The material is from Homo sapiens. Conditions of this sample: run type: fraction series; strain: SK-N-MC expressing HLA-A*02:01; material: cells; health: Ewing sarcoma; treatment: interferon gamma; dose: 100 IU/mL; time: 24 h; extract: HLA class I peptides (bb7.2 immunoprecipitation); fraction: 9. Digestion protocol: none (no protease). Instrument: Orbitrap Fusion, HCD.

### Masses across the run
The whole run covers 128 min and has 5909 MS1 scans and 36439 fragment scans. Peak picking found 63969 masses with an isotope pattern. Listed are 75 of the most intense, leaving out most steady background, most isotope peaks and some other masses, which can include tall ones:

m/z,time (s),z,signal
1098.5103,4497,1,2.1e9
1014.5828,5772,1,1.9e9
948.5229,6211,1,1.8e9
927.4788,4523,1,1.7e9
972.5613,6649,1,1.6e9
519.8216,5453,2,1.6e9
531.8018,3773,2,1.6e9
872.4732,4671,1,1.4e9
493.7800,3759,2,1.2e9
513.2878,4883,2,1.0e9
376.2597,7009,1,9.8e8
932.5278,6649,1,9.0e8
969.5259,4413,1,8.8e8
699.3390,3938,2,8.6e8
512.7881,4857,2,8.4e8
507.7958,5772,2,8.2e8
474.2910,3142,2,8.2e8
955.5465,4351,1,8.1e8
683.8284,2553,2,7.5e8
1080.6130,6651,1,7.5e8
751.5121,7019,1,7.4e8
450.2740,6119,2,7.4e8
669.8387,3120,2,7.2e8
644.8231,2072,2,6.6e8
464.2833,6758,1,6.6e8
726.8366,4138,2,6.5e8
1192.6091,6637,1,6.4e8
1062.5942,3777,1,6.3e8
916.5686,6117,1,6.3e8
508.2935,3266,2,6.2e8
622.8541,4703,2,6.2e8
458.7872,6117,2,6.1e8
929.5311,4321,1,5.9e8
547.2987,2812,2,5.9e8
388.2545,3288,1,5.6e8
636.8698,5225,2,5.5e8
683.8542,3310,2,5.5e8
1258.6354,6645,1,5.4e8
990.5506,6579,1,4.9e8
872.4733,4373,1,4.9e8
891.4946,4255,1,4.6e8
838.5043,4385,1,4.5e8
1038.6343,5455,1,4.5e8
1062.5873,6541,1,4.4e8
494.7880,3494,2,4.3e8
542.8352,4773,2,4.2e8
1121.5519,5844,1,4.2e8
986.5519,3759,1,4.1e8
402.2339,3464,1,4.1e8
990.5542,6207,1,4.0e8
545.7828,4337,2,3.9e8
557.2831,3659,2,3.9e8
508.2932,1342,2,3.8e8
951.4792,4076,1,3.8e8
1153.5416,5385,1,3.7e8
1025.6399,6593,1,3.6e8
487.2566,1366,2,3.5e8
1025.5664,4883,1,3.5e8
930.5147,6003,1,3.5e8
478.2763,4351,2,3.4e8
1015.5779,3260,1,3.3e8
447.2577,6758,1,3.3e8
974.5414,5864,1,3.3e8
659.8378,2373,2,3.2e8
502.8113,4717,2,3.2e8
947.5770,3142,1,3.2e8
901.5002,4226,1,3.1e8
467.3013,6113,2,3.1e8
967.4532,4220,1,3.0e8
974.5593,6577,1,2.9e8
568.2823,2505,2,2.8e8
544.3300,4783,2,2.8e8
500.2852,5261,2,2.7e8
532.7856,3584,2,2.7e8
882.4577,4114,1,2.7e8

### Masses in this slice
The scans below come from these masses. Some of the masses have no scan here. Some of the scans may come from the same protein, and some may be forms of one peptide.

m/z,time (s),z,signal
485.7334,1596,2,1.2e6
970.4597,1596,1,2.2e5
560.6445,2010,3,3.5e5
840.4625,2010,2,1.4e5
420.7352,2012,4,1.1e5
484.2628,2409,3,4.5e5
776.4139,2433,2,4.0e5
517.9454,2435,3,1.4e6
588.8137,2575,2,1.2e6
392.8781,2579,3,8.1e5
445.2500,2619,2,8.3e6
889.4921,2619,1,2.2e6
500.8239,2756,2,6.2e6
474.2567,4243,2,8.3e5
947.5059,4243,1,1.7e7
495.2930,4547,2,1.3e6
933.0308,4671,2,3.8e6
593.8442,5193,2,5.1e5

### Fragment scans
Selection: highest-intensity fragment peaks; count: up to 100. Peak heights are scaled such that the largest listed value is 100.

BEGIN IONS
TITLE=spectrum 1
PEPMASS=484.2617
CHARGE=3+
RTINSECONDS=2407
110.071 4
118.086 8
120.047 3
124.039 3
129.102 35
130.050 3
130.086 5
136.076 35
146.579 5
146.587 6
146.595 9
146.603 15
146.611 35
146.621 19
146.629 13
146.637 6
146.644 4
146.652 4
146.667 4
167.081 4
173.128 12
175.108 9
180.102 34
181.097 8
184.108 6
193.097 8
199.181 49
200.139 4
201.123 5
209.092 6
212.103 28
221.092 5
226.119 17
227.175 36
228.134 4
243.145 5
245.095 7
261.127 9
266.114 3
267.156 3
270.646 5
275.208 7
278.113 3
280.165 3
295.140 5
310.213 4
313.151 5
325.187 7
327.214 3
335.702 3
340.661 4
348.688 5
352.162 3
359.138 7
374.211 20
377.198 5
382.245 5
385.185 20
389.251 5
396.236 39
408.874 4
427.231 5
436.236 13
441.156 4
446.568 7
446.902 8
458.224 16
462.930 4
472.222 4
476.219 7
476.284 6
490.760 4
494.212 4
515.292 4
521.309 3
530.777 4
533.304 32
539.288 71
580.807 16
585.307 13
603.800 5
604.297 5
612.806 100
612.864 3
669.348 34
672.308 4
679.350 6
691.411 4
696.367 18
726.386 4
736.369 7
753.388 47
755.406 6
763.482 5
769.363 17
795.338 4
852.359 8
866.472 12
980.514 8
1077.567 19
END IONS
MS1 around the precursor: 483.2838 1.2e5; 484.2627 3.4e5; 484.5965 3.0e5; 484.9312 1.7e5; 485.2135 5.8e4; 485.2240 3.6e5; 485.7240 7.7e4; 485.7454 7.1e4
Peak labels: 275.208 = y2 | 389.251 = y3 | 476.284 = y4 | 533.304 = y5 | 267.156 = y5++ | 696.367 = y6 | 348.688 = y6++ | 753.388 = y7 | 377.198 = y7++ | 866.472 = y8 | 980.514 = y9 | 490.760 = y9++ | 1077.567 = y10 | 539.288 = y10++ | 612.806 = y11++ | 408.874 = y11+++ | 669.348 = y12++ | 446.568 = y12+++ | 227.175 = b2 | 374.211 = b3 | 585.307 = b5 | 755.406 = b7 | 129.102 = y1-H2O | 130.086 = y1-NH3 | 515.292 = y5-H2O | 736.369 = y7-NH3 | 530.777 = y10-NH3++ | 580.807 = y11-CH4SO++ | 603.800 = y11-H2O++ | 604.297 = y11-NH3++ | 310.213 = b3-CH4SO | 521.309 = b5-CH4SO | 691.411 = b7-CH4SO | 199.181 = a2 | 462.930 = p-CH4SO+++ | 184.108 = PN-CO internal | 193.097 = GY-CO internal | 200.139 = NI-CO internal | 212.103 = PN internal | 221.092 = GY internal | 228.134 = NI internal | 243.145 = NK internal | 245.095 = M[Oxidation]P internal | 261.127 = LM[Oxidation] internal | 278.113 = GYG internal | 325.187 = PNI internal | 359.138 = M[Oxidation]PN internal | 472.222 = LM[Oxidation]PN internal | 136.076 = imm Y | 446.902 = y12+++ isotope
Best candidate: ILM[Oxidation]PNIGYGSNKK
Reliability: almost certain, 99%
Close rivals: -

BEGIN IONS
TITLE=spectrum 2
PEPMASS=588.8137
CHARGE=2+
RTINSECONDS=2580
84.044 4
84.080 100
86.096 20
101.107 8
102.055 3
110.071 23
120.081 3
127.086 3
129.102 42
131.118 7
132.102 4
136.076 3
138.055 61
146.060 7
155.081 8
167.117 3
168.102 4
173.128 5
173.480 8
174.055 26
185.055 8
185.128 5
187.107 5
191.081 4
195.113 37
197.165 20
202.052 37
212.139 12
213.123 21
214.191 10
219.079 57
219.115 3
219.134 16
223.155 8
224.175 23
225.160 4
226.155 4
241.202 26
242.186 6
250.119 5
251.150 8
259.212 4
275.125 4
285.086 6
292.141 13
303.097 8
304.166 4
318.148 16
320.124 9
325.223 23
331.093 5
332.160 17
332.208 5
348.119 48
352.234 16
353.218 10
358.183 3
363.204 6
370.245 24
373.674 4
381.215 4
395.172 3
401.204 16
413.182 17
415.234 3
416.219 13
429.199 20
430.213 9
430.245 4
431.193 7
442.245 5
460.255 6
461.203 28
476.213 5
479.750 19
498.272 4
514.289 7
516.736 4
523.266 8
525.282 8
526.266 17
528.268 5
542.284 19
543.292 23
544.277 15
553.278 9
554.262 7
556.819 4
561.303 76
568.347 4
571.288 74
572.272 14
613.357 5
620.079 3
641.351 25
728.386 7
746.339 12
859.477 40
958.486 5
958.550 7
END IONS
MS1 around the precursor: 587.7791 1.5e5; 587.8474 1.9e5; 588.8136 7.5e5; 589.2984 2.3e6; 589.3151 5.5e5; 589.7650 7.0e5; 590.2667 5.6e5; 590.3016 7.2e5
Peak labels: 132.102 = y1 | 219.134 = y2 | 568.347 = y5 | 859.477 = y8 | 430.245 = y8++ | 958.550 = y9 | 219.079 = b2 | 318.148 = b3 | 746.339 = b7 | 373.674 = b7++ | 430.213 = b8++ | 958.486 = b9 | 479.750 = b9++ | 523.266 = b10++ | 155.081 = b2-CH4SO | 86.096 = imm L/I | 110.071 = imm H
Best candidate: AM[Oxidation]VPGHHIVSI
Reliability: almost certain, 99%
Close rivals: -

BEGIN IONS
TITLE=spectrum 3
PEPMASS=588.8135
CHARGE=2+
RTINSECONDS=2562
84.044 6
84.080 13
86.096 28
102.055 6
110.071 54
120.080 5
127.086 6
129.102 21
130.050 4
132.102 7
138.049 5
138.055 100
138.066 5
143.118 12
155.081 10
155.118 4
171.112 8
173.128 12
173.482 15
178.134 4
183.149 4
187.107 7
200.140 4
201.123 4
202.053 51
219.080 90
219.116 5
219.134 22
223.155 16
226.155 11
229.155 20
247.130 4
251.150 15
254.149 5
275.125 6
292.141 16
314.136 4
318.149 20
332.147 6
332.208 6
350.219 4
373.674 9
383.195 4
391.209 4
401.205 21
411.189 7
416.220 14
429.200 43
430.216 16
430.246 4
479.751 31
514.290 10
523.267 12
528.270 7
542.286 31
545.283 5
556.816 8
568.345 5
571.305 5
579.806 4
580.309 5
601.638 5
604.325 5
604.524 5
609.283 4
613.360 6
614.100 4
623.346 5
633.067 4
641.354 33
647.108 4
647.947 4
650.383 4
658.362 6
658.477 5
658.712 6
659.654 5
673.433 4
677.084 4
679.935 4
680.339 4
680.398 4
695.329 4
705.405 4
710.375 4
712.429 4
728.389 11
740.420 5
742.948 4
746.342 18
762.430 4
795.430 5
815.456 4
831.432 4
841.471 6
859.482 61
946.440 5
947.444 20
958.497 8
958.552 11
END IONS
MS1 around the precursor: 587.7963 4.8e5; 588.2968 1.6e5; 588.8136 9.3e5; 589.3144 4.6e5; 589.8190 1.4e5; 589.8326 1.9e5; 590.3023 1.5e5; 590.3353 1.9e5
Same precursor as scan 2 and at about the same time. The peaks in common include that scan's b9++, b10++, y1, y2, y5, y8, y8++ and y9.
Peak labels: 132.102 = y1 | 219.134 = y2 | 568.345 = y5 | 705.405 = y6 | 762.430 = y7 | 859.482 = y8 | 430.246 = y8++ | 958.552 = y9 | 219.080 = b2 | 318.149 = b3 | 609.283 = b6 | 746.342 = b7 | 373.674 = b7++ | 430.216 = b8++ | 958.497 = b9 | 479.751 = b9++ | 523.267 = b10++ | 201.123 = y2-H2O | 841.471 = y8-H2O | 155.081 = b2-CH4SO | 254.149 = b3-CH4SO | 545.283 = b6-CH4SO | 795.430 = b8-CH4SO | 556.816 = p-CH4SO++ | 579.806 = p-H2O++ | 292.141 = PGH internal | 332.147 = GHH internal | 350.219 = HIV internal | 391.209 = VPGH internal | 429.200 = PGHH internal | 542.286 = PGHHI internal | 641.354 = PGHHIV internal | 86.096 = imm L/I | 110.071 = imm H | 580.309 = p-H2O++ isotope
Best candidate: AM[Oxidation]VPGHHIVSI
Reliability: almost certain, 99%
Close rivals: -

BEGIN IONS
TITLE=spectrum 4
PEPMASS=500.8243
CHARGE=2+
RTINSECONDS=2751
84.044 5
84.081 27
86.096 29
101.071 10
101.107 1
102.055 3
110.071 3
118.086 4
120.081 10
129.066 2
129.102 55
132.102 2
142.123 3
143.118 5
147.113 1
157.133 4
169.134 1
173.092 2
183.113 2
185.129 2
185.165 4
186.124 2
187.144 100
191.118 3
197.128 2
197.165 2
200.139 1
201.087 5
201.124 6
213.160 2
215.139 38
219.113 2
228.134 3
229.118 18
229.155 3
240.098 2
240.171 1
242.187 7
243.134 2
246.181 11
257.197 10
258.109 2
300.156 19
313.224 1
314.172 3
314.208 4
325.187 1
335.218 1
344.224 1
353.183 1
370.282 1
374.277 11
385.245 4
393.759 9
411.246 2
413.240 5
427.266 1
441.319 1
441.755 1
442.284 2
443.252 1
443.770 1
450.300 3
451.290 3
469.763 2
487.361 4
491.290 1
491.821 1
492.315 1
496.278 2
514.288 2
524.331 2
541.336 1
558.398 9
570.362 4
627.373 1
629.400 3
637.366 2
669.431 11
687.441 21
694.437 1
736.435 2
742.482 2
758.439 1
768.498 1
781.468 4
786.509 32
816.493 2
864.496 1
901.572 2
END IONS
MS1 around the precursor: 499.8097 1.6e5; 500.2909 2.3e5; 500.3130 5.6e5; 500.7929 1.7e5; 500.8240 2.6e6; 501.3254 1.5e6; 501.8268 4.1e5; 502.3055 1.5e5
Peak labels: 118.086 = y1 | 246.181 = y2 | 374.277 = y3 | 487.361 = y4 | 558.398 = y5 | 687.441 = y6 | 344.224 = y6++ | 786.509 = y7 | 393.759 = y7++ | 450.300 = y8++ | 215.139 = b2 | 314.208 = b3 | 443.252 = b4 | 514.288 = b5 | 627.373 = b6 | 442.284 = b8++ | 229.155 = y2-NH3 | 669.431 = y6-H2O | 335.218 = y6-H2O++ | 768.498 = y7-H2O | 385.245 = y7-NH3++ | 197.128 = b2-H2O | 496.278 = b5-H2O | 187.144 = a2 | 491.821 = p-H2O++ | 492.315 = p-NH3++ | 157.133 = AI-CO internal | 173.092 = EA-CO internal | 185.129 = AI internal | 185.165 = LV-CO internal | 201.087 = EA internal | 201.124 = VE-CO internal | 213.160 = LV internal | 229.118 = VE internal | 242.187 = IK internal | 257.197 = KK internal | 300.156 = VEA internal | 313.224 = AIK internal | 314.172 = EAI internal | 370.282 = IKK internal | 413.240 = LVEA internal | 441.319 = AIKK internal | 84.044 = imm E-H2O | 84.081 = imm K-NH3 | 86.096 = imm L/I | 101.107 = imm K | 102.055 = imm E
Best candidate: TLVEAIKKV
Reliability: almost certain, 99%
Close rivals: -
Probably co-isolated: FASGLIHRV [z=2] - 219.113 = b2 | 411.246 = y3 | 524.331 = y4 | 694.437 = y6 | 781.468 = y7

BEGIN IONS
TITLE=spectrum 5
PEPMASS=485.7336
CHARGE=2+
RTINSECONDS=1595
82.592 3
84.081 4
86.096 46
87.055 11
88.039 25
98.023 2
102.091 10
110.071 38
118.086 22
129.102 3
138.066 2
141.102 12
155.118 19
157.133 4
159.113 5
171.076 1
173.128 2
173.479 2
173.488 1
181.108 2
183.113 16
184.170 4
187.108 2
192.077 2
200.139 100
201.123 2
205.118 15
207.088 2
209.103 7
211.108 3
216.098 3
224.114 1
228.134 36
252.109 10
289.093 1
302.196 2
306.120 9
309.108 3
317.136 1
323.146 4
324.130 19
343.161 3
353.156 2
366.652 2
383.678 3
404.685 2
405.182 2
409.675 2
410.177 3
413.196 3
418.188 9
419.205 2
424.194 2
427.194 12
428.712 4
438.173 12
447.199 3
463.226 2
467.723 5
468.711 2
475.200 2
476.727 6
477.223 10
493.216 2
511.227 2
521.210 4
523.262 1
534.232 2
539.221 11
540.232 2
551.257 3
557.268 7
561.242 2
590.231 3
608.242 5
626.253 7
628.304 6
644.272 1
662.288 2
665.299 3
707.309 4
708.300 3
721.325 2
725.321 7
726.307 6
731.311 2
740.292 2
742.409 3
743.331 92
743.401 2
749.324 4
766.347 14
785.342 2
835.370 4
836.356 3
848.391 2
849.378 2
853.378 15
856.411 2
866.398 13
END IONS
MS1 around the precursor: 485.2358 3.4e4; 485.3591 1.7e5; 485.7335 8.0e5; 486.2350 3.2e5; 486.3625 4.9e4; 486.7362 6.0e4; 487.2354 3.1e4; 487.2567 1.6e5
Peak labels: 118.086 = y1 | 205.118 = y2 | 557.268 = y5 | 628.304 = y6 | 743.331 = y7 | 856.411 = y8 | 428.712 = y8++ | 228.134 = b2 | 343.161 = b3 | 551.257 = b5 | 665.299 = b6 | 766.347 = b7 | 383.678 = b7++ | 853.378 = b8 | 427.194 = b8++ | 187.108 = y2-H2O | 725.321 = y7-H2O | 726.307 = y7-NH3 | 211.108 = b2-NH3 | 534.232 = b5-NH3 | 749.324 = b7-NH3 | 835.370 = b8-H2O | 836.356 = b8-NH3 | 418.188 = b8-H2O++ | 87.055 = a1 | 200.139 = a2 | 523.262 = a5 | 476.727 = p-H2O++ | 477.223 = p-NH3++ | 181.108 = AH-CO internal | 209.103 = AH internal | 216.098 = NT internal | 224.114 = HN-CO internal | 252.109 = HN internal | 323.146 = AHN internal | 324.130 = DAH internal | 353.156 = HNT internal | 424.194 = AHNT internal | 438.173 = DAHN internal | 86.096 = imm L/I | 88.039 = imm D | 110.071 = imm H
Best candidate: NIDAHNTSV
Reliability: almost certain, 99%
Close rivals: -

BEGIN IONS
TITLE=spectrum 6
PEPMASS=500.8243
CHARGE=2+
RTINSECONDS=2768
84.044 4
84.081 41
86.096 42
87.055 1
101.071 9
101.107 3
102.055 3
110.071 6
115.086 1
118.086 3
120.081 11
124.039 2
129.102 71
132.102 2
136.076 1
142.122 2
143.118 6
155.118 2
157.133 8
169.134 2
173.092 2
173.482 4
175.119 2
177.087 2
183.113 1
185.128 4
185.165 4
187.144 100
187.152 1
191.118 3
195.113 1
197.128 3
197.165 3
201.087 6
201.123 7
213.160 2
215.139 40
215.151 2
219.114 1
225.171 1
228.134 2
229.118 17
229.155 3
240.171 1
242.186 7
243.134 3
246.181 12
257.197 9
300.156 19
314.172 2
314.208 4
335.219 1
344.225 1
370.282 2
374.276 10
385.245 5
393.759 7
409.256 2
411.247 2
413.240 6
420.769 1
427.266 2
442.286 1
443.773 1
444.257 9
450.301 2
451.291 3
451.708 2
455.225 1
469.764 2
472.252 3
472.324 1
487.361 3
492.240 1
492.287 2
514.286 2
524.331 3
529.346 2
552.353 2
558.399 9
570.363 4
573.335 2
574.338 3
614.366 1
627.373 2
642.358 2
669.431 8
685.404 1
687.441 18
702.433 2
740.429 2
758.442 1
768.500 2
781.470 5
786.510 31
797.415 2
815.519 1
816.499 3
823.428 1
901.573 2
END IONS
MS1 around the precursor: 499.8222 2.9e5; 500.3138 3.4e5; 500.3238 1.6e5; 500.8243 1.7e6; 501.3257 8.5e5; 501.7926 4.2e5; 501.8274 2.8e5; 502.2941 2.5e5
The same precursor as scan 4 and at about the same time. Shared peaks include that scan's y3, y4, y5, y6, y6++, y7, y7++ and y8++.
Peak labels: 118.086 = y1 | 246.181 = y2 | 374.276 = y3 | 487.361 = y4 | 558.399 = y5 | 687.441 = y6 | 344.225 = y6++ | 786.510 = y7 | 393.759 = y7++ | 450.301 = y8++ | 215.139 = b2 | 314.208 = b3 | 514.286 = b5 | 627.373 = b6 | 442.286 = b8++ | 229.155 = y2-NH3 | 669.431 = y6-H2O | 335.219 = y6-H2O++ | 768.500 = y7-H2O | 385.245 = y7-NH3++ | 197.128 = b2-H2O | 187.144 = a2 | 157.133 = AI-CO internal | 173.092 = EA-CO internal | 185.128 = AI internal | 185.165 = LV-CO internal | 201.087 = EA internal | 201.123 = VE-CO internal | 213.160 = LV internal | 229.118 = VE internal | 242.186 = IK internal | 257.197 = KK internal | 300.156 = VEA internal | 314.172 = EAI internal | 370.282 = IKK internal | 413.240 = LVEA internal | 84.044 = imm E-H2O | 84.081 = imm K-NH3 | 86.096 = imm L/I | 101.107 = imm K | 102.055 = imm E
Best candidate: TLVEAIKKV
Reliability: almost certain, 99%
Close rivals: -

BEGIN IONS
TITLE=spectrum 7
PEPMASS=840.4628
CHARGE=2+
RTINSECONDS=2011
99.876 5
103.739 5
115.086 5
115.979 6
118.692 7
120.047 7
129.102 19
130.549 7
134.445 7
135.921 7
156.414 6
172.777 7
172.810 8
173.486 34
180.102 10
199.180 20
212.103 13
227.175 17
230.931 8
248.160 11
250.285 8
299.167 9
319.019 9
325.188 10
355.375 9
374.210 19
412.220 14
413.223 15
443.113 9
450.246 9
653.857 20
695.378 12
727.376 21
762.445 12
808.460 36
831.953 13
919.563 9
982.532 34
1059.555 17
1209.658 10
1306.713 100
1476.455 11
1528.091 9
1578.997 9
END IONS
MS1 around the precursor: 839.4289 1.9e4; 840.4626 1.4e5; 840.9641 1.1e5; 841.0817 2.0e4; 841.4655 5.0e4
Relative to scan 1, this peptide measures about 229.15 Da heavier. Recurring here: scan 1's b2 and b3. Moved by the same mass, divided by the ion's charge: scan 1's y5 to 762.445 (y7 here), y7 to 982.532 (y9 here), y9 to 1209.658 (y11 here), y10 to 1306.713 (y12 here), y10++ to 653.857 (y12++ here).
Peak labels: 248.160 = y2 | 762.445 = y7 | 982.532 = y9 | 1209.658 = y11 | 1306.713 = y12 | 653.857 = y12++ | 727.376 = y13++ | 227.175 = b2 | 374.210 = b3 | 129.102 = y1-H2O | 695.378 = y13-CH4SO++ | 199.180 = a2 | 808.460 = p-CH4SO++ | 831.953 = p-NH3++ | 212.103 = PN internal | 325.188 = PNI internal
Best candidate: ILM[Oxidation]PNIGYGSNKKTK
Reliability: highly likely, 90%
Close rivals: -

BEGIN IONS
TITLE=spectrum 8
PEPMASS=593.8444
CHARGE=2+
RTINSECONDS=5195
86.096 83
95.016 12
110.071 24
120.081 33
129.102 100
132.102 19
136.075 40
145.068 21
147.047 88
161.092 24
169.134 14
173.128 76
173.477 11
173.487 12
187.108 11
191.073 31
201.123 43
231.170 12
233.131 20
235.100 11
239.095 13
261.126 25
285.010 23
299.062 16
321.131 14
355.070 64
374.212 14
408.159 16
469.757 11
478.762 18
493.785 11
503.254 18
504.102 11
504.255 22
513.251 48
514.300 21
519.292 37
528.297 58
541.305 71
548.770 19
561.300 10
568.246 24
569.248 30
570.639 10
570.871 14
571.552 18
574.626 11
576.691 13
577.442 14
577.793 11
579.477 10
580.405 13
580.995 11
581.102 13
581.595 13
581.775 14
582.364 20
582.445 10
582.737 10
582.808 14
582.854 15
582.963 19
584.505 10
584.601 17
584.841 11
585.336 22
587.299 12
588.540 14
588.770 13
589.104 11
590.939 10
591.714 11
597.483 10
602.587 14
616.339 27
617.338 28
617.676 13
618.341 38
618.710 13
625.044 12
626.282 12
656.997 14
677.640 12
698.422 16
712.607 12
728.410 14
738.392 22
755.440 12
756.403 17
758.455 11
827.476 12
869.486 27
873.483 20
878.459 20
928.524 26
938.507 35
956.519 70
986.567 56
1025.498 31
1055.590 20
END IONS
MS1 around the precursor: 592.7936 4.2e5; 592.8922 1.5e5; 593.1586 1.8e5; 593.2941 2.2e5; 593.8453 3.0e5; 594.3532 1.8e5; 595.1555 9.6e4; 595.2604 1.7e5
Peak labels: 132.102 = y1 | 231.170 = y2 | 758.455 = y7 | 873.483 = y8 | 986.567 = y9 | 493.785 = y9++ | 201.123 = b2 | 585.336 = b5 | 698.422 = b6 | 755.440 = b7 | 869.486 = b8 | 956.519 = b9 | 478.762 = b9++ | 1055.590 = b10 | 528.297 = b10++ | 938.507 = b9-H2O | 469.757 = b9-H2O++ | 519.292 = b10-H2O++ | 173.128 = a2 | 928.524 = a9 | 584.841 = p-H2O++ | 86.096 = imm L/I
Best candidate: SLLDRLGNSVL
Reliability: almost certain, 99%
Close rivals: -

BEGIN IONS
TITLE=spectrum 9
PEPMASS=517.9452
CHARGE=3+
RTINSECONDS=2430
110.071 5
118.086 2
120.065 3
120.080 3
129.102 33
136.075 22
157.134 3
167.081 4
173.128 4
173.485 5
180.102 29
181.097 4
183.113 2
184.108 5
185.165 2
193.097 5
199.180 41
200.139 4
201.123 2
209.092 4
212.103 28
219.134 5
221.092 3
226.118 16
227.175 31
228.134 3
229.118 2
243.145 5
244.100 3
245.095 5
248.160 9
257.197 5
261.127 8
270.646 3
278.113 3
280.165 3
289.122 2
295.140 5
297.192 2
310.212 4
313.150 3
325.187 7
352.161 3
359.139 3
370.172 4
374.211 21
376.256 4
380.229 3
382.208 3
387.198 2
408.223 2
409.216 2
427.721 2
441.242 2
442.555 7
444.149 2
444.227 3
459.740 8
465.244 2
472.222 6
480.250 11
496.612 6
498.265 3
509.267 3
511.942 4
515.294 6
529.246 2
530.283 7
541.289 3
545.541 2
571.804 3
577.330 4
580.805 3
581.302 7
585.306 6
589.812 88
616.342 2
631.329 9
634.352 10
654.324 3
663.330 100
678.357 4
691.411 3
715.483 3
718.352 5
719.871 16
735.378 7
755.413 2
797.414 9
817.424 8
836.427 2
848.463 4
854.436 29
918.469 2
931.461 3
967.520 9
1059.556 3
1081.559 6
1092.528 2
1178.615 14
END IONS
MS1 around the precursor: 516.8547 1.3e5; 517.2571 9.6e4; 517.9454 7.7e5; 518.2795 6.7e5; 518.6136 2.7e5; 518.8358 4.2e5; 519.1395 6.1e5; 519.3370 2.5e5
Against scan 1, this peptide measures about 101.05 Da heavier. Shared peaks include that scan's b2, b3, b5 and b7. Shifted by that mass: scan 1's y2 to 376.256 (y3 here), y4 to 577.330 (y5 here), y5 to 634.352 (y6 here), y6 to 797.414 (y7 here), y7 to 854.436 (y8 here).
Peak labels: 120.065 = y1 | 248.160 = y2 | 376.256 = y3 | 577.330 = y5 | 634.352 = y6 | 797.414 = y7 | 854.436 = y8 | 427.721 = y8++ | 967.520 = y9 | 1081.559 = y10 | 541.289 = y10++ | 1178.615 = y11 | 589.812 = y11++ | 663.330 = y12++ | 442.555 = y12+++ | 719.871 = y13++ | 480.250 = y13+++ | 227.175 = b2 | 374.211 = b3 | 585.306 = b5 | 755.413 = b7 | 918.469 = b8 | 280.165 = y5-H2O++ | 616.342 = y6-H2O | 836.427 = y8-H2O | 580.805 = y11-H2O++ | 581.302 = y11-NH3++ | 631.329 = y12-CH4SO++ | 654.324 = y12-H2O++ | 310.212 = b3-CH4SO | 691.411 = b7-CH4SO | 199.180 = a2 | 496.612 = p-CH4SO+++ | 511.942 = p-H2O+++ | 184.108 = PN-CO internal | 193.097 = GY-CO internal | 200.139 = NI-CO internal | 212.103 = PN internal | 221.092 = GY internal | 228.134 = NI internal | 243.145 = NK internal | 245.095 = M[Oxidation]P internal | 257.197 = KK internal | 261.127 = LM[Oxidation] internal | 278.113 = GYG internal | 325.187 = PNI internal | 359.139 = M[Oxidation]PN internal | 382.208 = PNIG internal | 387.198 = GSNK internal | 472.222 = LM[Oxidation]PN internal | 136.075 = imm Y
Best candidate: ILM[Oxidation]PNIGYGSNKKT
Reliability: almost certain, 99%
Close rivals: -

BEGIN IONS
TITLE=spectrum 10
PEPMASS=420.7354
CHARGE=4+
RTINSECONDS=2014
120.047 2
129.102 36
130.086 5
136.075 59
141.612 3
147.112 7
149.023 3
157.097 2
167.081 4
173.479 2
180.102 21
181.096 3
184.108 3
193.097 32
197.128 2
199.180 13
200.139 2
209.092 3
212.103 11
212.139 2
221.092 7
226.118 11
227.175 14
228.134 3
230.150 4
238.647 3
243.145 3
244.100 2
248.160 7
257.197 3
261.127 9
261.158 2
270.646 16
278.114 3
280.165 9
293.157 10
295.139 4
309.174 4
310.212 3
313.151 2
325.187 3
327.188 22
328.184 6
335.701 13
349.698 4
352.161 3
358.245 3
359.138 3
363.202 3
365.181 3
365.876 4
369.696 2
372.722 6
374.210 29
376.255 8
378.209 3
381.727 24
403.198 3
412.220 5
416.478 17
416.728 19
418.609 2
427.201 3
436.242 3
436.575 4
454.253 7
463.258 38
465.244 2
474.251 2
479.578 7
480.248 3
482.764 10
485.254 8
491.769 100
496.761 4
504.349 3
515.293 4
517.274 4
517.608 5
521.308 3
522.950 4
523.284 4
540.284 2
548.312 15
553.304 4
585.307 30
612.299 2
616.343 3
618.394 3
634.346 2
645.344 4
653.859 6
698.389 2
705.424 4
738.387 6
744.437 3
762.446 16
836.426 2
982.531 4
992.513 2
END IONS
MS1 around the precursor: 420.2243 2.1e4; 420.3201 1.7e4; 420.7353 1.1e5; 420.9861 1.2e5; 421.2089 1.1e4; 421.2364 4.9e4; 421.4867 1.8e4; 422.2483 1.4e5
Same neutral mass as scan 7, in a different charge state and at about the same time. The peaks in common include that scan's b2, b3, y2, y7, y9 and y12++.
Peak labels: 147.112 = y1 | 248.160 = y2 | 376.255 = y3 | 504.349 = y4 | 618.394 = y5 | 705.424 = y6 | 762.446 = y7 | 381.727 = y7++ | 463.258 = y8++ | 309.174 = y8+++ | 982.531 = y9 | 491.769 = y9++ | 328.184 = y9+++ | 548.312 = y10++ | 365.876 = y10+++ | 653.859 = y12++ | 436.242 = y12+++ | 485.254 = y13+++ | 522.950 = y14+++ | 227.175 = b2 | 374.210 = b3 | 585.307 = b5 | 698.389 = b6 | 129.102 = y1-H2O | 130.086 = y1-NH3 | 230.150 = y2-H2O | 358.245 = y3-H2O | 744.437 = y7-H2O | 372.722 = y7-H2O++ | 454.253 = y8-H2O++ | 482.764 = y9-H2O++ | 645.344 = y12-NH3++ | 310.212 = b3-CH4SO | 521.308 = b5-CH4SO | 738.387 = b7-NH3 | 199.180 = a2 | 416.478 = p-NH3++++ | 184.108 = PN-CO internal | 193.097 = GY-CO internal | 200.139 = NI-CO internal | 212.103 = PN internal | 221.092 = GY internal | 228.134 = NI internal | 243.145 = NK internal | 257.197 = KK internal | 261.127 = LM[Oxidation] internal | 278.114 = GYG internal | 325.187 = PNI internal | 359.138 = M[Oxidation]PN internal | 136.075 = imm Y | 416.728 = p-NH3++++ isotope | 436.575 = y12+++ isotope | 523.284 = y14+++ isotope
Best candidate: ILM[Oxidation]PNIGYGSNKKTK
Reliability: almost certain, 99%
Close rivals: -

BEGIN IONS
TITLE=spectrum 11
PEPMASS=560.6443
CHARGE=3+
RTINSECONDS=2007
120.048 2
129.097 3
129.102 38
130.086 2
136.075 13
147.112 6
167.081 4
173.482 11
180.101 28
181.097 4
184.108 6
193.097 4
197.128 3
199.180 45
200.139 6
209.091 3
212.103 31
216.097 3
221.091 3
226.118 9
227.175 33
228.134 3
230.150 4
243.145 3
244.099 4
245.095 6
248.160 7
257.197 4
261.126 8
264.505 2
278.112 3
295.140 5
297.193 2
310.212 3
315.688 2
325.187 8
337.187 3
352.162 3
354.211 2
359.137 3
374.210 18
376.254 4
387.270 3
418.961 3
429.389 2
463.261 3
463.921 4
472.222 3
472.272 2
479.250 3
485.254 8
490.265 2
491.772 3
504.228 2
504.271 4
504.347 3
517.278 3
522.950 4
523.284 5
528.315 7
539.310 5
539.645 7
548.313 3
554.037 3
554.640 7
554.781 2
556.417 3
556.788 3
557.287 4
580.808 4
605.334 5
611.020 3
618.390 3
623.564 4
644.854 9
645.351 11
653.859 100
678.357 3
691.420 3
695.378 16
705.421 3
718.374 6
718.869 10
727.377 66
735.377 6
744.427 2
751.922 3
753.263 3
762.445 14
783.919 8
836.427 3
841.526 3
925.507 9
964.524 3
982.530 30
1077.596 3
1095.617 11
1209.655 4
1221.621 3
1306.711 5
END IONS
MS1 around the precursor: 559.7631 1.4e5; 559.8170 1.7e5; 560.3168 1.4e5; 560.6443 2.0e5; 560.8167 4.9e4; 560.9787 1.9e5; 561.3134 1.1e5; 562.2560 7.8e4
Same neutral mass as scan 7, in a different charge state and at about the same time. The peaks in common include that scan's b3, y2, y7, y9, y11, y12, y12++ and y13++.
Peak labels: 147.112 = y1 | 248.160 = y2 | 376.254 = y3 | 504.347 = y4 | 618.390 = y5 | 705.421 = y6 | 762.445 = y7 | 925.507 = y8 | 463.261 = y8++ | 982.530 = y9 | 491.772 = y9++ | 1095.617 = y10 | 548.313 = y10++ | 1209.655 = y11 | 605.334 = y11++ | 1306.711 = y12 | 653.859 = y12++ | 727.377 = y13++ | 485.254 = y13+++ | 783.919 = y14++ | 522.950 = y14+++ | 227.175 = b2 | 374.210 = b3 | 129.102 = y1-H2O | 130.086 = y1-NH3 | 230.150 = y2-H2O | 744.427 = y7-H2O | 964.524 = y9-H2O | 1077.596 = y10-H2O | 539.310 = y10-H2O++ | 644.854 = y12-H2O++ | 645.351 = y12-NH3++ | 695.378 = y13-CH4SO++ | 718.374 = y13-H2O++ | 718.869 = y13-NH3++ | 751.922 = y14-CH4SO++ | 310.212 = b3-CH4SO | 199.180 = a2 | 554.640 = p-H2O+++ | 184.108 = PN-CO internal | 193.097 = GY-CO internal | 200.139 = NI-CO internal | 212.103 = PN internal | 221.091 = GY internal | 228.134 = NI internal | 243.145 = NK internal | 245.095 = M[Oxidation]P internal | 257.197 = KK internal | 261.126 = LM[Oxidation] internal | 278.112 = GYG internal | 325.187 = PNI internal | 359.137 = M[Oxidation]PN internal | 472.222 = LM[Oxidation]PN internal | 136.075 = imm Y | 523.284 = y14+++ isotope
Best candidate: ILM[Oxidation]PNIGYGSNKKTK
Reliability: almost certain, 99%
Close rivals: -

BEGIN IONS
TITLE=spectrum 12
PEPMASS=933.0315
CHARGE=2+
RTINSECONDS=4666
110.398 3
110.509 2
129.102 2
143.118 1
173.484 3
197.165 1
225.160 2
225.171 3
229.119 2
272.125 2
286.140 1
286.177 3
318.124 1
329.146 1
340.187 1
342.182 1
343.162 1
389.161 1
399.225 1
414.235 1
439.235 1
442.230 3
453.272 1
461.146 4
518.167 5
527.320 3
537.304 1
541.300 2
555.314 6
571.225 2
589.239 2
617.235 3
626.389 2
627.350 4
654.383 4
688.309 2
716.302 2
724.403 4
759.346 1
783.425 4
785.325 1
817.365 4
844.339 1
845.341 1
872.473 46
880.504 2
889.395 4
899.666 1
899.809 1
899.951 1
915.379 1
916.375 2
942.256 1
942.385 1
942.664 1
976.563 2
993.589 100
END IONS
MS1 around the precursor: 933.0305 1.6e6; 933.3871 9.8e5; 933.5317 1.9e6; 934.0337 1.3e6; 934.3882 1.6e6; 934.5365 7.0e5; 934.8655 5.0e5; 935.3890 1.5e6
Peak labels: -
Best candidate: no reliable match

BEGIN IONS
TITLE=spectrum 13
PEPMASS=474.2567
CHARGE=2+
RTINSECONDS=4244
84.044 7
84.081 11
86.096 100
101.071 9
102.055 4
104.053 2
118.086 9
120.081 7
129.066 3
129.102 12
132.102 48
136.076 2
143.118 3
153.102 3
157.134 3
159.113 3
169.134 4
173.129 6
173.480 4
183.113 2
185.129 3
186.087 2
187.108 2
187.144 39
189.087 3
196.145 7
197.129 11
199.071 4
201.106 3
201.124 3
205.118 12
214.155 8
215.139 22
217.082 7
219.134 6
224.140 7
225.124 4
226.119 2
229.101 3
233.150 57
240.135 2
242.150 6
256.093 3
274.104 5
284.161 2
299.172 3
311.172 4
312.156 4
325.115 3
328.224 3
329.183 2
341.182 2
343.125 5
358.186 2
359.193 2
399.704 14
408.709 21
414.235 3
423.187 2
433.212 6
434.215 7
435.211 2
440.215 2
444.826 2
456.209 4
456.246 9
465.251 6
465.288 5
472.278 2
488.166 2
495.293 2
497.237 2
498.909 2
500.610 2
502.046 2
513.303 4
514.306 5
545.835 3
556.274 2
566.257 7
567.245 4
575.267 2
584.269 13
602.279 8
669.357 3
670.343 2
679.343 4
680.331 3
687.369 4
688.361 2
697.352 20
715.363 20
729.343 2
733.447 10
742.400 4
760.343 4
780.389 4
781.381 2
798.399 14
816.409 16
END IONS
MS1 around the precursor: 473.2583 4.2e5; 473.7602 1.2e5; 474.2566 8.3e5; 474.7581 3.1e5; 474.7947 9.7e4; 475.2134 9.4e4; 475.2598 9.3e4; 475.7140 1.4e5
Peak labels: 132.102 = y1 | 233.150 = y2 | 242.150 = b2 | 329.183 = b3 | 602.279 = b6 | 715.363 = b7 | 816.409 = b8 | 215.139 = y2-H2O | 328.224 = y3-H2O | 472.278 = y5-H2O | 224.140 = b2-H2O | 225.124 = b2-NH3 | 311.172 = b3-H2O | 312.156 = b3-NH3 | 440.215 = b4-H2O | 497.237 = b5-H2O | 584.269 = b6-H2O | 697.352 = b7-H2O | 798.399 = b8-H2O | 101.071 = a1 | 214.155 = a2 | 687.369 = a7 | 465.251 = p-H2O++ | 173.129 = LS-CO internal | 183.113 = LS-H2O internal | 189.087 = SE-CO internal | 199.071 = SE-H2O internal | 201.124 = LS internal | 217.082 = SE internal | 256.093 = SEG-H2O internal | 274.104 = SEG internal | 359.193 = GSIT internal | 84.044 = imm E-H2O | 86.096 = imm L/I | 102.055 = imm E
Best candidate: QLSEGSITL
Reliability: almost certain, 99%
Close rivals: -

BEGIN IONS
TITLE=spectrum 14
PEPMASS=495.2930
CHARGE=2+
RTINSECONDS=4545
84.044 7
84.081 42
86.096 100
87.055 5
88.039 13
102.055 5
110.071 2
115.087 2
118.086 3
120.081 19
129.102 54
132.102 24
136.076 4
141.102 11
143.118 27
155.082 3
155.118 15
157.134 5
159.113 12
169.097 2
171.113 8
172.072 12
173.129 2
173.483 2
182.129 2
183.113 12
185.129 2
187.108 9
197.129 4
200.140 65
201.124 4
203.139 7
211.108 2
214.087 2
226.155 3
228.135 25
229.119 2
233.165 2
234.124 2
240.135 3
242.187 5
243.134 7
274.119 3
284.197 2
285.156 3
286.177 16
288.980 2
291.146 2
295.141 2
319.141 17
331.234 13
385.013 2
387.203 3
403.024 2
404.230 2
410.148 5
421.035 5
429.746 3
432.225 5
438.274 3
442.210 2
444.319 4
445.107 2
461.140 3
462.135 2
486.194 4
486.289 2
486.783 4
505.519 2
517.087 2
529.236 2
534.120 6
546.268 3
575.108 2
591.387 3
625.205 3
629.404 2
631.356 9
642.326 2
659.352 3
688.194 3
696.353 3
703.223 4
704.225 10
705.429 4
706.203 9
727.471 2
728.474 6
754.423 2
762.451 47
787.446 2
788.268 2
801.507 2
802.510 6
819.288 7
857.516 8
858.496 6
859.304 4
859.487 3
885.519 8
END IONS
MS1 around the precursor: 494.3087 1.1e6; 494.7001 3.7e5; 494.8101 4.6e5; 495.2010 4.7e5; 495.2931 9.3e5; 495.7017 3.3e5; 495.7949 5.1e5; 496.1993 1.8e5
Peak labels: 132.102 = y1 | 203.139 = y2 | 331.234 = y3 | 444.319 = y4 | 591.387 = y5 | 705.429 = y6 | 762.451 = y7 | 438.274 = y8++ | 228.135 = b2 | 285.156 = b3 | 546.268 = b5 | 659.352 = b6 | 787.446 = b7 | 429.746 = b8++ | 185.129 = y2-H2O | 211.108 = b2-NH3 | 529.236 = b5-NH3 | 642.326 = b6-NH3 | 87.055 = a1 | 200.140 = a2 | 631.356 = a6 | 486.289 = p-H2O++ | 486.783 = p-NH3++ | 143.118 = IG-CO internal | 171.113 = IG internal | 172.072 = GN internal | 242.187 = IK internal | 319.141 = GNF internal | 432.225 = IGNF internal | 84.081 = imm K-NH3 | 86.096 = imm L/I | 120.081 = imm F
Best candidate: NIGNFIKAI
Reliability: almost certain, 99%
Close rivals: -

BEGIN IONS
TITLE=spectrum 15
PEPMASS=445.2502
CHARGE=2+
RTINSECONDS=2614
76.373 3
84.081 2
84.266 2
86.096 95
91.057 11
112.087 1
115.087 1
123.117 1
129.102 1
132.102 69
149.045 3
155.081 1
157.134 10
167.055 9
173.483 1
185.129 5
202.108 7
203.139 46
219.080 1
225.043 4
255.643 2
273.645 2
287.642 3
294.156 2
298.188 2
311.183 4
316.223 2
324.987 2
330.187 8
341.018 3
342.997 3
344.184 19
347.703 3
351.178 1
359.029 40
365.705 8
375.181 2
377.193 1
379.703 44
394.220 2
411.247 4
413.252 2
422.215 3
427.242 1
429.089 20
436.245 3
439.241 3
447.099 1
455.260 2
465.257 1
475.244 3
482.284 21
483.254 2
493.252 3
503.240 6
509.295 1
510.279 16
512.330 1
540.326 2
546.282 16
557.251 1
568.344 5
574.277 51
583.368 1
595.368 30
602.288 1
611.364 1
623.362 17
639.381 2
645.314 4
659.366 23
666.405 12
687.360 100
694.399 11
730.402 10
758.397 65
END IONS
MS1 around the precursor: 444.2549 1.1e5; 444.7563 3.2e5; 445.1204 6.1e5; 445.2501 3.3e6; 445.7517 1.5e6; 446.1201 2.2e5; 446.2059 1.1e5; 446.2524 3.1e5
Peak labels: 132.102 = y1 | 203.139 = y2 | 316.223 = y3 | 219.080 = b2 | 375.181 = b3 | 503.240 = b5 | 574.277 = b6 | 287.642 = b6++ | 687.360 = b7 | 344.184 = b7++ | 758.397 = b8 | 379.703 = b8++ | 185.129 = y2-H2O | 155.081 = b2-CH4SO | 311.183 = b3-CH4SO | 439.241 = b5-CH4SO | 510.279 = b6-CH4SO | 557.251 = b6-NH3 | 623.362 = b7-CH4SO | 694.399 = b8-CH4SO | 475.244 = a5 | 546.282 = a6 | 659.366 = a7 | 730.402 = a8 | 413.252 = p-CH4SO++ | 436.245 = p-H2O++ | 86.096 = imm L/I | 112.087 = imm R-NH3
Best candidate: M[Oxidation]ARGAALAL
Reliability: almost certain, 99%
Close rivals: -

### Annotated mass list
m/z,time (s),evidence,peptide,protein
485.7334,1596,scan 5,NIDAHNTSV,CEP192
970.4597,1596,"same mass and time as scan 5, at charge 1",NIDAHNTSV,CEP192
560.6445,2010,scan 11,ILM[Oxidation]PNIGYGSNKKTK,RPL32
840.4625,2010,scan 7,ILM[Oxidation]PNIGYGSNKKTK,RPL32
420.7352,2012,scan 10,ILM[Oxidation]PNIGYGSNKKTK,RPL32
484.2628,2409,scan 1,ILM[Oxidation]PNIGYGSNKK,RPL32
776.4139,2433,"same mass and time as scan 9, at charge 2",ILM[Oxidation]PNIGYGSNKKT,RPL32
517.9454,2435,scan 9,ILM[Oxidation]PNIGYGSNKKT,RPL32
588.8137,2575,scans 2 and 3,AM[Oxidation]VPGHHIVSI,NAA38
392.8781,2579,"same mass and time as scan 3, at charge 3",AM[Oxidation]VPGHHIVSI,NAA38
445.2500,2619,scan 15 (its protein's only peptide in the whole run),M[Oxidation]ARGAALAL,CD99 (rests on one peptide)
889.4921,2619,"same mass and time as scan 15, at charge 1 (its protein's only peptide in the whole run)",M[Oxidation]ARGAALAL,CD99 (rests on one peptide)
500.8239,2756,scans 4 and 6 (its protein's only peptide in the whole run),TLVEAIKKV,DUSP26 (rests on one peptide)
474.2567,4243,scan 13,QLSEGSITL,CEP192
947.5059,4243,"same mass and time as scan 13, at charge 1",QLSEGSITL,CEP192
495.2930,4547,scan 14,NIGNFIKAI,CNN3 (or a close relative)
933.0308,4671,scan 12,unassigned,-
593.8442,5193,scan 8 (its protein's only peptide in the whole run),SLLDRLGNSVL,NFKB1 (rests on one peptide)

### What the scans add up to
- Scans 1, 7, 9, 10 and 11: 3 peptides of Large ribosomal subunit protein eL32 (RPL32, P62910). These scans cover residues 53-67 of its 135 residues.
- Scans 5 and 13: 2 peptides of Centrosomal protein of 192 kDa (CEP192, Q8TEP8). These scans cover residues 536-544 and 655-663 of its 2537 residues.